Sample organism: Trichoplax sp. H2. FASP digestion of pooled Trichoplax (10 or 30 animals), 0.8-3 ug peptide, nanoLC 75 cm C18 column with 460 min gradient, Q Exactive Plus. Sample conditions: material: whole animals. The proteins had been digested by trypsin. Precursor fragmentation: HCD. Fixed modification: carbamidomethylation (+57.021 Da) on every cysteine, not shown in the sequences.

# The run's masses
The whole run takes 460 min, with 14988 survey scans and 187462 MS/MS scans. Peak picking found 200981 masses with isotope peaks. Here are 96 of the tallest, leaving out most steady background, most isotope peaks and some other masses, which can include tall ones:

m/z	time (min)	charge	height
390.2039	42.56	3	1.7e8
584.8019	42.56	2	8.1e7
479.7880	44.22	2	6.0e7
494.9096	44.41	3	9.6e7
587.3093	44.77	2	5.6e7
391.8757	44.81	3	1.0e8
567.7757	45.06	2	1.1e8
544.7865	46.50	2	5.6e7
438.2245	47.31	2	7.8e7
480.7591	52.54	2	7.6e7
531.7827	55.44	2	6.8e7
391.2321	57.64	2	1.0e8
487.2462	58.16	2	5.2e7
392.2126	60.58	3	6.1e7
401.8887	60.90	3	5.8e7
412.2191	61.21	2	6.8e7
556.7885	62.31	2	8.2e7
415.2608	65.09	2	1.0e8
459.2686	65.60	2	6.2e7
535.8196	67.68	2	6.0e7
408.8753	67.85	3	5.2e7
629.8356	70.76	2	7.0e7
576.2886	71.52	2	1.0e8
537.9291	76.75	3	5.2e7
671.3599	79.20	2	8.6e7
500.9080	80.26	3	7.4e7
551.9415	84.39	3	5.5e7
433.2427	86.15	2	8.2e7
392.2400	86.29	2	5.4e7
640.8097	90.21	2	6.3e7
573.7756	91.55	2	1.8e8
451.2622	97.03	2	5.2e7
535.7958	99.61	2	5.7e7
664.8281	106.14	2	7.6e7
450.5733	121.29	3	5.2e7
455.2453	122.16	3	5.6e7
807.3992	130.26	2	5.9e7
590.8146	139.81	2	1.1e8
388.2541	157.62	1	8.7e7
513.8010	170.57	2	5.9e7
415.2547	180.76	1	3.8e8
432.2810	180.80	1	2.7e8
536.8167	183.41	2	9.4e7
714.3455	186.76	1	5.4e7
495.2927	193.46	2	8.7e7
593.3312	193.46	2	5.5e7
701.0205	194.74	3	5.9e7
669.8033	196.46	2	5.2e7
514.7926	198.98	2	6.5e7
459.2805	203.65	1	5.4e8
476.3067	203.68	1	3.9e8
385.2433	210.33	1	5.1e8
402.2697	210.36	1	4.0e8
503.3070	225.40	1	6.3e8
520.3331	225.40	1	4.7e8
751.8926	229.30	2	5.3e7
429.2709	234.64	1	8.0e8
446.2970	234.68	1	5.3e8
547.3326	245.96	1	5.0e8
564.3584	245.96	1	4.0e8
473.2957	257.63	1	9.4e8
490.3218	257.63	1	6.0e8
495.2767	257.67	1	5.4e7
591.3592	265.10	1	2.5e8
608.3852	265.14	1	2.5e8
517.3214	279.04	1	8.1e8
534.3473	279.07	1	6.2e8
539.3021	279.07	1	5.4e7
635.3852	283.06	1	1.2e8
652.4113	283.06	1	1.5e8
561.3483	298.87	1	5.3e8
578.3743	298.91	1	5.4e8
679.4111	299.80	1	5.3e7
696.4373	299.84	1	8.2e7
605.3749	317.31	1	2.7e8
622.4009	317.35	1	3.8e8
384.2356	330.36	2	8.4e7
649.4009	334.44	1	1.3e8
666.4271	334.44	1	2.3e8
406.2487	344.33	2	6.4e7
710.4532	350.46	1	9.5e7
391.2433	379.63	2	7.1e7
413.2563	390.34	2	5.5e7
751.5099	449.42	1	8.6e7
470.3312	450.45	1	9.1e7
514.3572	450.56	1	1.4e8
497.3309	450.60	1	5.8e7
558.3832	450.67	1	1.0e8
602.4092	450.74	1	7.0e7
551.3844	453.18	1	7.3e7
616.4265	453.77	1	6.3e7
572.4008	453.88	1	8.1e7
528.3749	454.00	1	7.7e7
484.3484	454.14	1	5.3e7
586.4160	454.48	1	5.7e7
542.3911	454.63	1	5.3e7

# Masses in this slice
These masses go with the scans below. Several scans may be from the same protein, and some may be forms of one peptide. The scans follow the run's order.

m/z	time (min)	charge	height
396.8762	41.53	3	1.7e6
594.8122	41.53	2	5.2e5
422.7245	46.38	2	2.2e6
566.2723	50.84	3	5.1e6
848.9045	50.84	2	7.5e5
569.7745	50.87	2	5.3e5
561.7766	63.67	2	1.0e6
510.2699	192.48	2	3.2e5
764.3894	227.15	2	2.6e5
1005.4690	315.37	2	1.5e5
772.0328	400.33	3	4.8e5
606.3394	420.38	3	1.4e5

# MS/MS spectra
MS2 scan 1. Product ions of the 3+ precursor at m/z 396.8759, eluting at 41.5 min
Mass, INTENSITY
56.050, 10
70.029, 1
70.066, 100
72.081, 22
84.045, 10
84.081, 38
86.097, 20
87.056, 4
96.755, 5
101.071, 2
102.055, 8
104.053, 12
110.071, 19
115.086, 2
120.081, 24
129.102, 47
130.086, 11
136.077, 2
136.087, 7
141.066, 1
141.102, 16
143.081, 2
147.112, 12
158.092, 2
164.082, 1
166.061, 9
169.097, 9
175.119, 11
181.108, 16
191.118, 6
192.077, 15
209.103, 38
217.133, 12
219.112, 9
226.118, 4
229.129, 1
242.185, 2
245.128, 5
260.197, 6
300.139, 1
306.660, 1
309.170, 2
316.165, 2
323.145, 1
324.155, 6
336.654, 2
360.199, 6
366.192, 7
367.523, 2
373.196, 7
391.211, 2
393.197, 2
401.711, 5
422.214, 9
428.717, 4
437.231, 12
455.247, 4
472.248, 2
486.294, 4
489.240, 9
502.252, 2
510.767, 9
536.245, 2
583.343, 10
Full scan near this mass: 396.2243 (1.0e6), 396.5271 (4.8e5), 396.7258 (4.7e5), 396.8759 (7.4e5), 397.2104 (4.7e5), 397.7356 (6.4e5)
Labelled peaks:
| m/z | ion |
|---|---|
| 70.066 | P immonium |
| 84.045 | E-H2O immonium |
| 84.081 | K-NH3 immonium |
| 87.056 | N immonium |
| 102.055 | E immonium |
| 120.081 | F immonium |
| 141.102 | a2 |
| 158.092 | y1-NH3 |
| 169.097 | b2 |
| 175.119 | y1 |
| 229.129 | y2-NH3 |
| 309.170 | y5^2 |
| 316.165 | b3 |
| 360.199 | y3 |
| 366.192 | y6^2 |
| 373.196 | y10^3 |
| 393.197 | y7-NH3^2 |
| 401.711 | y7^2 |
| 428.717 | y8-NH3^2 |
| 437.231 | y8^2 |
| 489.240 | y4 |
| 502.252 | y9-NH3^2 |
| 510.767 | y9^2 |
Putative peptide: APFAANKENAR
Conf.: confident, 99%
Source protein: Eukaryotic translation initiation factor 3 subunit G (TRIADDRAFT_63662, B3RPB6, Trichoplax adhaerens)

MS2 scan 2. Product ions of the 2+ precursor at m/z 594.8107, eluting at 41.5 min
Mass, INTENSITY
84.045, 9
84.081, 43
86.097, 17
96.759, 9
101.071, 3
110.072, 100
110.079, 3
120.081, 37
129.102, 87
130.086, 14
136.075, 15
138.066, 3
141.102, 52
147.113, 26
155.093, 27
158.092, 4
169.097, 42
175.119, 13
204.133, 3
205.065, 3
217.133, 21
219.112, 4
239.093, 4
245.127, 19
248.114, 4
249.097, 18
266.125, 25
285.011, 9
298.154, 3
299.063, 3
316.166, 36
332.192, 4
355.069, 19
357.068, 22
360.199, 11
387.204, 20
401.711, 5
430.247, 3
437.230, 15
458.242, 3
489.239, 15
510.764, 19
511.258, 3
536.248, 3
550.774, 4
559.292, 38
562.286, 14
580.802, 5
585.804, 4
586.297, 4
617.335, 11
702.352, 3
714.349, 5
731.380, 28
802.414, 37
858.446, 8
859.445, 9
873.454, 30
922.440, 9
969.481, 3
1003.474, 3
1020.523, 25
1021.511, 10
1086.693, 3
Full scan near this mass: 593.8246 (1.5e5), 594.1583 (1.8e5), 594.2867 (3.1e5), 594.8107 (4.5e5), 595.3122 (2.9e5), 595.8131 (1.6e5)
The same neutral mass as scan 1, in a different charge state and at about the same time. Recurring here: that scan's b2, b3, y1, y3, y4, y7^2, y8^2 and y9^2.
Labelled peaks:
| m/z | ion |
|---|---|
| 84.045 | E-H2O immonium |
| 84.081 | K-NH3 immonium |
| 120.081 | F immonium |
| 141.102 | a2 |
| 158.092 | y1-NH3 |
| 169.097 | b2 |
| 175.119 | y1 |
| 217.133 | internal PF-CO |
| 219.112 | internal FA |
| 245.127 | internal PF |
| 298.154 | b3-H2O |
| 316.166 | b3 |
| 360.199 | y3 |
| 387.204 | b4 |
| 401.711 | y7^2 |
| 430.247 | a5 |
| 437.230 | y8^2 |
| 458.242 | b5 |
| 489.239 | y4 |
| 510.764 | y9^2 |
| 550.774 | y10-NH3^2 |
| 559.292 | y10^2 |
| 585.804 | precursor-H2O^2 |
| 586.297 | precursor-NH3^2 |
| 617.335 | y5 |
| 714.349 | y6-NH3 |
| 731.380 | y6 |
| 802.414 | y7 |
| 873.454 | y8 |
| 1020.523 | y9 |
Putative peptide: APFAANKENAR
Conf.: confident, 99%
Source protein: Eukaryotic translation initiation factor 3 subunit G (TRIADDRAFT_63662, B3RPB6, Trichoplax adhaerens)

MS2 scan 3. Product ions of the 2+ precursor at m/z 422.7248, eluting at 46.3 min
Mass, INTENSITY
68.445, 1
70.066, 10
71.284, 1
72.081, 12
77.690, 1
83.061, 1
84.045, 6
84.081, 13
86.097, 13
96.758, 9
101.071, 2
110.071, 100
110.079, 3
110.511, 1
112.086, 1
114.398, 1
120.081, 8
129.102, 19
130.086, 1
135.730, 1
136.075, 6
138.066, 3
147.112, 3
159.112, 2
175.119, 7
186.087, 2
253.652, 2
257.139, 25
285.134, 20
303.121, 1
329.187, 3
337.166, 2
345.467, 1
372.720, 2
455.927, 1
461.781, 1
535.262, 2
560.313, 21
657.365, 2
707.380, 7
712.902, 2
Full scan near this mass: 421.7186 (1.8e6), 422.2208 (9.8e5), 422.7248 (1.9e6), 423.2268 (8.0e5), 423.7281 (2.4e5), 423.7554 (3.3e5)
Labelled peaks: nothing assigned
Putative peptide: unknown

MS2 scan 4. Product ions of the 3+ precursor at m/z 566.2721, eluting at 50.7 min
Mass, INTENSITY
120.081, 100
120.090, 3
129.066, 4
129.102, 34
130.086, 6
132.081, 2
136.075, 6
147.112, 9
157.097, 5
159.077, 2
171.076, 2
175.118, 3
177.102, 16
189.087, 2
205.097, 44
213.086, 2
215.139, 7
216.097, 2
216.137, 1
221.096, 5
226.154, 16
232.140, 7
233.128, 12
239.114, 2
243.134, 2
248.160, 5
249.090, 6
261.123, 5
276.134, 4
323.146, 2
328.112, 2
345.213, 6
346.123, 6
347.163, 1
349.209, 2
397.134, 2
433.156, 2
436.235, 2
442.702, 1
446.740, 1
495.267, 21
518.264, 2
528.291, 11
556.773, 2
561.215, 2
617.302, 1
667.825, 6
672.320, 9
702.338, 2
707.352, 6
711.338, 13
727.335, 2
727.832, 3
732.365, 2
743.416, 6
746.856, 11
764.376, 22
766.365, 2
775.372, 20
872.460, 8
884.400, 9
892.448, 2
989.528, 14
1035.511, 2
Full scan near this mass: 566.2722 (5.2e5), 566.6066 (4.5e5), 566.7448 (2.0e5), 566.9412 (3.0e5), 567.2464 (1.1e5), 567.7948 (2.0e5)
Labelled peaks:
| m/z | ion |
|---|---|
| 120.081 | F immonium |
| 129.066 | internal GA |
| 129.102 | y1-H2O |
| 130.086 | y1-NH3 |
| 147.112 | y1 |
| 159.077 | internal AS |
| 171.076 | internal ST-H2O |
| 177.102 | a2 |
| 189.087 | internal ST |
| 205.097 | b2 |
| 213.086 | internal DP |
| 216.097 | internal GAS |
| 226.154 | internal PK |
| 248.160 | y2 |
| 276.134 | b3 |
| 328.112 | internal TED-H2O |
| 346.123 | internal TED |
| 349.209 | y3 |
| 433.156 | internal STED |
| 436.235 | y4 |
| 446.740 | y9^2 |
| 495.267 | y10^2 |
| 617.302 | y12^2 |
| 667.825 | y13^2 |
| 702.338 | y14-H2O^2 |
| 707.352 | y7 |
| 711.338 | y14^2 |
| 746.856 | y15^2 |
| 764.376 | y8 |
| 766.365 | y16-H2O^2 |
| 775.372 | y16^2 |
| 989.528 | y10 |
Putative peptide: FGASTEDPKGPSSSTTK
Conf.: confident, 99%
Source protein: Eukaryotic translation initiation factor 3 subunit G (TRIADDRAFT_63662, B3RPB6, Trichoplax adhaerens)

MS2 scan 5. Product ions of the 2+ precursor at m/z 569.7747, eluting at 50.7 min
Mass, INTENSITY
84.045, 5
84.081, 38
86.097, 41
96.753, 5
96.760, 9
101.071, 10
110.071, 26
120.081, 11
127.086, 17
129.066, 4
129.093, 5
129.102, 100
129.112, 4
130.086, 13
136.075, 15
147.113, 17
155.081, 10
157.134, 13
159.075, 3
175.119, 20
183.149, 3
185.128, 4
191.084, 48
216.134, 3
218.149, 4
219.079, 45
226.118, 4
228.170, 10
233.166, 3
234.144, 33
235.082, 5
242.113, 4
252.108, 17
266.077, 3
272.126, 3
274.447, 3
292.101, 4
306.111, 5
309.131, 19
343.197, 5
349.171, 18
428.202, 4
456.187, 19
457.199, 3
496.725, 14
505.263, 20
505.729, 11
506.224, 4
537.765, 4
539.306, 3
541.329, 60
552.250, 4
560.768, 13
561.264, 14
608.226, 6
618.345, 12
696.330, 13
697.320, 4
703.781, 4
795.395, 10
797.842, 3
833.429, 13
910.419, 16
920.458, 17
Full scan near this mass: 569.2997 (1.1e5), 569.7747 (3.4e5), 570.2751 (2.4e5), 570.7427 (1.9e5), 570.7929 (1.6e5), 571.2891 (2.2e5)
Labelled peaks:
| m/z | ion |
|---|---|
| 84.045 | Q-NH3 immonium |
| 84.081 | K-NH3 immonium |
| 86.097 | L/I immonium |
| 101.071 | Q immonium |
| 129.102 | y1-H2O |
| 130.086 | y1-NH3 |
| 147.113 | y1 |
| 155.081 | b2-CH4SO |
| 191.084 | a2 |
| 216.134 | y2-H2O |
| 219.079 | b2 |
| 234.144 | y2 |
| 242.113 | b3-CH4SO |
| 306.111 | b3 |
| 349.171 | y3 |
| 505.263 | y5 |
| 560.768 | precursor-H2O^2 |
| 561.264 | precursor-NH3^2 |
| 618.345 | y6 |
| 833.429 | y8 |
| 920.458 | y9 |
Putative peptide: M[+15.9949]ASSQLGVDSK
Conf.: confident, 99%
Source protein: Eukaryotic translation initiation factor 3 subunit G (TRIADDRAFT_63662, B3RPB6, Trichoplax adhaerens)

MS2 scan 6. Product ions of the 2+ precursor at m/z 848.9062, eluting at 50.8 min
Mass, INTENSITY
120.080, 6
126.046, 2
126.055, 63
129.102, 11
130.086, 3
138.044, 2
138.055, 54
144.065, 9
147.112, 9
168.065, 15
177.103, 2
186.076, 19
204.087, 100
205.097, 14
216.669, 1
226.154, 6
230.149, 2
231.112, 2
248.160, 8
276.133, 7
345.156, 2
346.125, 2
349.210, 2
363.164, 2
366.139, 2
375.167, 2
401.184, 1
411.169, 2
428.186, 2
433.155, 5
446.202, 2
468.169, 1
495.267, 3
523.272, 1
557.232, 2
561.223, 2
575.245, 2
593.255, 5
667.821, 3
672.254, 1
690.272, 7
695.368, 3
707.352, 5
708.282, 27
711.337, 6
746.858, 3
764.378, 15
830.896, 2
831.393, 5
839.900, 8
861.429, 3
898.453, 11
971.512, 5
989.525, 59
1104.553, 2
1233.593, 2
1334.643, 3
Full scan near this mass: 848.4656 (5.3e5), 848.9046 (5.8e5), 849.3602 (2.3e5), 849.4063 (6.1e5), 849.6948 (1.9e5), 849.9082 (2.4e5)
The same neutral mass as scan 4, in a different charge state and at about the same time. Shared peaks include that scan's y3, y7, y8, y10, y10^2, y13^2, y14^2 and y15^2.
Labelled peaks:
| m/z | ion |
|---|---|
| 120.080 | F immonium |
| 129.102 | y1-H2O |
| 130.086 | y1-NH3 |
| 147.112 | y1 |
| 177.103 | a2 |
| 205.097 | b2 |
| 230.149 | y2-H2O |
| 248.160 | y2 |
| 276.133 | b3 |
| 345.156 | b4-H2O |
| 346.125 | internal TED |
| 349.210 | y3 |
| 363.164 | b4 |
| 433.155 | internal STED |
| 446.202 | b5-H2O |
| 495.267 | y10^2 |
| 523.272 | y5 |
| 575.245 | b6-H2O |
| 593.255 | b6 |
| 667.821 | y13^2 |
| 690.272 | b7-H2O |
| 707.352 | y7 |
| 708.282 | b7 |
| 711.337 | y14^2 |
| 746.858 | y15^2 |
| 764.378 | y8 |
| 839.900 | precursor-H2O^2 |
| 971.512 | y10-H2O |
| 989.525 | y10 |
| 1104.553 | y11 |
| 1233.593 | y12 |
| 1334.643 | y13 |
Putative peptide: FGASTEDPKGPSSSTTK
Conf.: confident, 99%
Source protein: Eukaryotic translation initiation factor 3 subunit G (TRIADDRAFT_63662, B3RPB6, Trichoplax adhaerens)

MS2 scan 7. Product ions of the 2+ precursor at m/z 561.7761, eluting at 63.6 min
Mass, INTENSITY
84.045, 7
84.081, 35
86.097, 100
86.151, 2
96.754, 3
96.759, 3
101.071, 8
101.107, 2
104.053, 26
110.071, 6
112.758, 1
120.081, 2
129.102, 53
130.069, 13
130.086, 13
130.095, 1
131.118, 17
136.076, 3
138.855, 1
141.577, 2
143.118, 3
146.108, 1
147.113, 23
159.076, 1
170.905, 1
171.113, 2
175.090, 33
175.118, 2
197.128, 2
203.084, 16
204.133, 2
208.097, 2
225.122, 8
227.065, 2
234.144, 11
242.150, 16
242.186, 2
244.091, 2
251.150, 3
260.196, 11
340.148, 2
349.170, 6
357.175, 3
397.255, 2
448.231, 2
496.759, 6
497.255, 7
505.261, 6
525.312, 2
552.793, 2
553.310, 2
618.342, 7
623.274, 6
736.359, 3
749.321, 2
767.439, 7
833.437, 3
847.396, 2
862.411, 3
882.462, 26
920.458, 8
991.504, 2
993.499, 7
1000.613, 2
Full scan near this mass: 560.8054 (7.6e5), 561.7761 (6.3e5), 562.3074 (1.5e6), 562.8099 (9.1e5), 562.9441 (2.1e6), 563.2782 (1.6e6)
Relative to scan 5, this peptide measures about 16.00 Da lighter. Recurring here: that scan's y1, y2, y3, y5, y6, y8 and y9. Shifted by that mass: that scan's b2 to 203.084.
Labelled peaks:
| m/z | ion |
|---|---|
| 84.045 | Q-NH3 immonium |
| 84.081 | K-NH3 immonium |
| 86.097 | L/I immonium |
| 101.071 | Q immonium |
| 101.107 | K immonium |
| 104.053 | M immonium |
| 129.102 | y1-H2O |
| 130.086 | y1-NH3 |
| 143.118 | internal LG-CO |
| 147.113 | y1 |
| 159.076 | internal AS |
| 171.113 | internal LG |
| 175.090 | a2 |
| 203.084 | b2 |
| 234.144 | y2 |
| 349.170 | y3 |
| 505.261 | y5 |
| 618.342 | y6 |
| 833.437 | y8 |
| 920.458 | y9 |
| 991.504 | y10 |
Putative peptide: MASSQLGVDSK
Conf.: confident, 99%
Source protein: Eukaryotic translation initiation factor 3 subunit G (TRIADDRAFT_63662, B3RPB6, Trichoplax adhaerens)
Probable co-eluting peptide: IQDLEQHIK, charge 2, m/z 562.31; its peaks: b2 242.150, y2 260.196, b3 357.175, y3 397.255, y4 525.312, y6 767.439, y7 882.462

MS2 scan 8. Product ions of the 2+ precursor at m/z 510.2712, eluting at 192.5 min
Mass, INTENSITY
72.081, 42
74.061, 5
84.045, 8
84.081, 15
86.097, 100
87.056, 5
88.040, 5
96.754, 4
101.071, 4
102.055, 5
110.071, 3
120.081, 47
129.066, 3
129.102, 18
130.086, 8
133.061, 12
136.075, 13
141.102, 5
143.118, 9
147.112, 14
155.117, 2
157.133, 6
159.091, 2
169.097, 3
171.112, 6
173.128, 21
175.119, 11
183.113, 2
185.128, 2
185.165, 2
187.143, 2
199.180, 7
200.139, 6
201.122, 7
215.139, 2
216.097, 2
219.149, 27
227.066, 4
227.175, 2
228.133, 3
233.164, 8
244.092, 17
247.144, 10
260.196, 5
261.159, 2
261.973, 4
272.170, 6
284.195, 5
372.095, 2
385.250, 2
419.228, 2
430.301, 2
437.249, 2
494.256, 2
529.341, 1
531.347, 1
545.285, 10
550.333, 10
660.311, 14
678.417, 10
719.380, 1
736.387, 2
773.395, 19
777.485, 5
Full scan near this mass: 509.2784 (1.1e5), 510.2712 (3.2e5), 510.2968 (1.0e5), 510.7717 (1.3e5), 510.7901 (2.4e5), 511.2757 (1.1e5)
Labelled peaks:
| m/z | ion |
|---|---|
| 72.081 | V immonium |
| 86.097 | L/I immonium |
| 88.040 | D immonium |
| 120.081 | F immonium |
| 175.119 | y1 |
| 219.149 | a2 |
| 233.164 | internal FL-CO |
| 247.144 | b2 |
| 261.159 | internal FL |
| 272.170 | y2 |
| 385.250 | y3 |
| 545.285 | y4 |
| 660.311 | y5 |
| 773.395 | y6 |
Putative peptide: VFLDCLPR
Conf.: confident, 99%
Source protein: Rab-GAP TBC domain-containing protein (TRIADDRAFT_53568, B3RPK0, Trichoplax adhaerens)
Probable co-eluting peptide: DQVFTAVLK, charge 2, m/z 510.79; its peaks: y1 147.112, b2 244.092, y2 260.196, y4 430.301, y5 531.347, y6 678.417, y7 777.485

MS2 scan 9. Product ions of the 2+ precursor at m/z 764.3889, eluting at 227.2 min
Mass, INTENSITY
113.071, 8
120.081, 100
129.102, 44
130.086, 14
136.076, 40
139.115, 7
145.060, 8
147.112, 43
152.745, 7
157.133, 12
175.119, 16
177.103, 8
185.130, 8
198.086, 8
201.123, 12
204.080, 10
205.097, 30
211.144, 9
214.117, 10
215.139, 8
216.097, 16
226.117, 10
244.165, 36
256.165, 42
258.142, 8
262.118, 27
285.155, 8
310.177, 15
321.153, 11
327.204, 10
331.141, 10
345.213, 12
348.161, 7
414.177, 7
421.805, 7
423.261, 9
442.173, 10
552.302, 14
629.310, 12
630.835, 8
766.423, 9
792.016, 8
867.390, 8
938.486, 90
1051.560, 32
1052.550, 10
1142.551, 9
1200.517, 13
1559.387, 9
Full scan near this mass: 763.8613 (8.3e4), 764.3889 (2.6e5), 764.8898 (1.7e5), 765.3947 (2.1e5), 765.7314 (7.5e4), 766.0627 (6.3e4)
Labelled peaks:
| m/z | ion |
|---|---|
| 120.081 | F immonium |
| 129.102 | y1-H2O |
| 130.086 | y1-NH3 |
| 136.076 | Y immonium |
| 145.060 | internal GS |
| 147.112 | y1 |
| 177.103 | a2 |
| 198.086 | internal SQ-H2O |
| 205.097 | b2 |
| 215.139 | internal TL |
| 216.097 | internal SQ |
| 262.118 | b3 |
| 310.177 | y2 |
| 331.141 | b4-H2O |
| 423.261 | y3 |
| 552.302 | y4 |
| 629.310 | b7-H2O |
| 766.423 | y6 |
| 938.486 | y8 |
| 1051.560 | y9 |
Putative peptide: FGGSQLGDTLELYK
Conf.: confident, 99%
Source protein: Eukaryotic translation initiation factor 3 subunit G (TRIADDRAFT_63662, B3RPB6, Trichoplax adhaerens)

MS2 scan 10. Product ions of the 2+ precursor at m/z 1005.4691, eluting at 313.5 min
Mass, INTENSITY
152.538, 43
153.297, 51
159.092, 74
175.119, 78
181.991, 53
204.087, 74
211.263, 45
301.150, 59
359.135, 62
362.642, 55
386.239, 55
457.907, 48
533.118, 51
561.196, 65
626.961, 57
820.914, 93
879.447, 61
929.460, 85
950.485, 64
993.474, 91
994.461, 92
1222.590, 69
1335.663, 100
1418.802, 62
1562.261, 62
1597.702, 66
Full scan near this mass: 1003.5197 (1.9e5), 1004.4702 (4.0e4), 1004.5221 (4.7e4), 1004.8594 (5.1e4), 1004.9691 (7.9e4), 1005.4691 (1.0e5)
Labelled peaks:
| m/z | ion |
|---|---|
| 175.119 | y1 |
| 301.150 | b3 |
| 879.447 | y7 |
| 950.485 | y8 |
Putative peptide: VSNLSEDADEADLTDLFR
Conf.: tentative, 60%
Source protein: Eukaryotic translation initiation factor 3 subunit G (TRIADDRAFT_63662, B3RPB6, Trichoplax adhaerens), if the peptide is right

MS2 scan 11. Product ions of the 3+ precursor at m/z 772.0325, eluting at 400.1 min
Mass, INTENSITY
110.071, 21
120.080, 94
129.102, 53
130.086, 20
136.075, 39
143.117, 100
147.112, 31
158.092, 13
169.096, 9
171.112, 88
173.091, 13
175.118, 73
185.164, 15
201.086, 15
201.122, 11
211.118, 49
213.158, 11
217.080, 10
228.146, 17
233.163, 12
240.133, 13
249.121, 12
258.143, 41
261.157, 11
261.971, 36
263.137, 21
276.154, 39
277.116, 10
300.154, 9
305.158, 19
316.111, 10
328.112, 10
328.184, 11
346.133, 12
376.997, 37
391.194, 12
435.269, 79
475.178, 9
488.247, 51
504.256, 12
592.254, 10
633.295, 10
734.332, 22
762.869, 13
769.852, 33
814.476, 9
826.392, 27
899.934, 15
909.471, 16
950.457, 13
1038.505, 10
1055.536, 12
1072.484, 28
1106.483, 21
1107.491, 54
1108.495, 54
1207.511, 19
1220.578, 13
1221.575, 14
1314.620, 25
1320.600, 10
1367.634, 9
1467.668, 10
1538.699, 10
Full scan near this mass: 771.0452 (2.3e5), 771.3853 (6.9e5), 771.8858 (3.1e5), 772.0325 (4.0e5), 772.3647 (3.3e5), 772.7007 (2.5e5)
Labelled peaks:
| m/z | ion |
|---|---|
| 120.080 | F immonium |
| 129.102 | y1-H2O |
| 130.086 | y1-NH3 |
| 143.117 | a2 |
| 147.112 | y1 |
| 171.112 | b2 |
| 258.143 | y2-H2O |
| 276.154 | y2 |
| 300.154 | b3 |
| 316.111 | internal AED |
| 592.254 | y5 |
| 734.332 | y12^2 |
| 769.852 | y13^2 |
| 826.392 | y14^2 |
| 899.934 | y15^2 |
| 950.457 | y16^2 |
| 1072.484 | y18^2 |
| 1207.511 | y10 |
| 1320.600 | y11 |
| 1467.668 | y12 |
| 1538.699 | y13 |
Putative peptide: VAEDTFLAFITNREDNSDEK
Conf.: confident, 99%
Source protein: Eukaryotic translation initiation factor 3 subunit G (TRIADDRAFT_63662, B3RPB6, Trichoplax adhaerens)
Probable co-eluting peptide: ARFEELNMDLFR, charge 2, m/z 770.88; its peaks: y1 175.118, b2 228.146, y3 435.269, b4 504.256, b5 633.295, b9 1106.483

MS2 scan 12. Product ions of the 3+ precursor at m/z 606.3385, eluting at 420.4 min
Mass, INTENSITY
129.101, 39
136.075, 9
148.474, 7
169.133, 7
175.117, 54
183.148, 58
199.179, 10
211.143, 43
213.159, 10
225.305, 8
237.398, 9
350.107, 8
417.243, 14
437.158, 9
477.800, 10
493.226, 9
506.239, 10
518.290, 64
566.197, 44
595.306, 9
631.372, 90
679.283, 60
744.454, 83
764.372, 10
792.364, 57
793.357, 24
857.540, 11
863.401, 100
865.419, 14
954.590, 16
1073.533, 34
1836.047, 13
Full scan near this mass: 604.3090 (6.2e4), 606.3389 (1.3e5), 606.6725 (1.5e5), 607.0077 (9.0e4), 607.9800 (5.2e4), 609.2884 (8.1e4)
Labelled peaks:
| m/z | ion |
|---|---|
| 175.117 | y1 |
| 183.148 | internal PI-CO |
| 211.143 | internal PI |
| 417.243 | y3 |
| 437.158 | b4 |
| 477.800 | y8^2 |
| 518.290 | y4 |
| 566.197 | b5 |
| 631.372 | y5 |
| 679.283 | b6 |
| 744.454 | y6 |
| 764.372 | a7 |
| 792.364 | b7 |
| 857.540 | y7 |
| 863.401 | b8 |
| 954.590 | y8 |
| 1073.533 | b10 |
Putative peptide: [-17.0265]-QGMHELLAPIILTLER
Conf.: confident, 99%
Source protein: Rab-GAP TBC domain-containing protein (TRIADDRAFT_53568, B3RPK0, Trichoplax adhaerens)

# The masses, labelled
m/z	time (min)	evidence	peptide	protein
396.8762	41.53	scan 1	APFAANKENAR	Eukaryotic translation initiation factor 3 subunit G (B3RPB6)
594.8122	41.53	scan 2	APFAANKENAR	Eukaryotic translation initiation factor 3 subunit G (B3RPB6)
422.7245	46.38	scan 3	unassigned	-
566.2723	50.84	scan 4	FGASTEDPKGPSSSTTK	Eukaryotic translation initiation factor 3 subunit G (B3RPB6)
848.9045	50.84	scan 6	FGASTEDPKGPSSSTTK	Eukaryotic translation initiation factor 3 subunit G (B3RPB6)
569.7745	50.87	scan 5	M[+15.9949]ASSQLGVDSK	Eukaryotic translation initiation factor 3 subunit G (B3RPB6)
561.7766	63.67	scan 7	MASSQLGVDSK	Eukaryotic translation initiation factor 3 subunit G (B3RPB6)
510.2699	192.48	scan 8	VFLDCLPR	Rab-GAP TBC domain-containing protein (B3RPK0)
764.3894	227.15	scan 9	FGGSQLGDTLELYK	Eukaryotic translation initiation factor 3 subunit G (B3RPB6)
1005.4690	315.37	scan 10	VSNLSEDADEADLTDLFR (uncertain)	Eukaryotic translation initiation factor 3 subunit G (B3RPB6), if the peptide is right
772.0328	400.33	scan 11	VAEDTFLAFITNREDNSDEK	Eukaryotic translation initiation factor 3 subunit G (B3RPB6)
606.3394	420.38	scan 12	[-17.0265]-QGMHELLAPIILTLER	Rab-GAP TBC domain-containing protein (B3RPK0)

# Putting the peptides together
- Scans 1, 2, 4, 5, 6, 7, 9 and 11: 5 peptides of Eukaryotic translation initiation factor 3 subunit G (TRIADDRAFT_63662, B3RPB6, Trichoplax adhaerens). These scans cover residues 112-148, 163-173, 179-189 and 197-210 of its 296 residues. Scan 10 may belong here too.
- Scans 8 and 12: 2 peptides of Rab-GAP TBC domain-containing protein (TRIADDRAFT_53568, B3RPK0, Trichoplax adhaerens). These scans cover residues 40-47 and 150-165 of its 645 residues.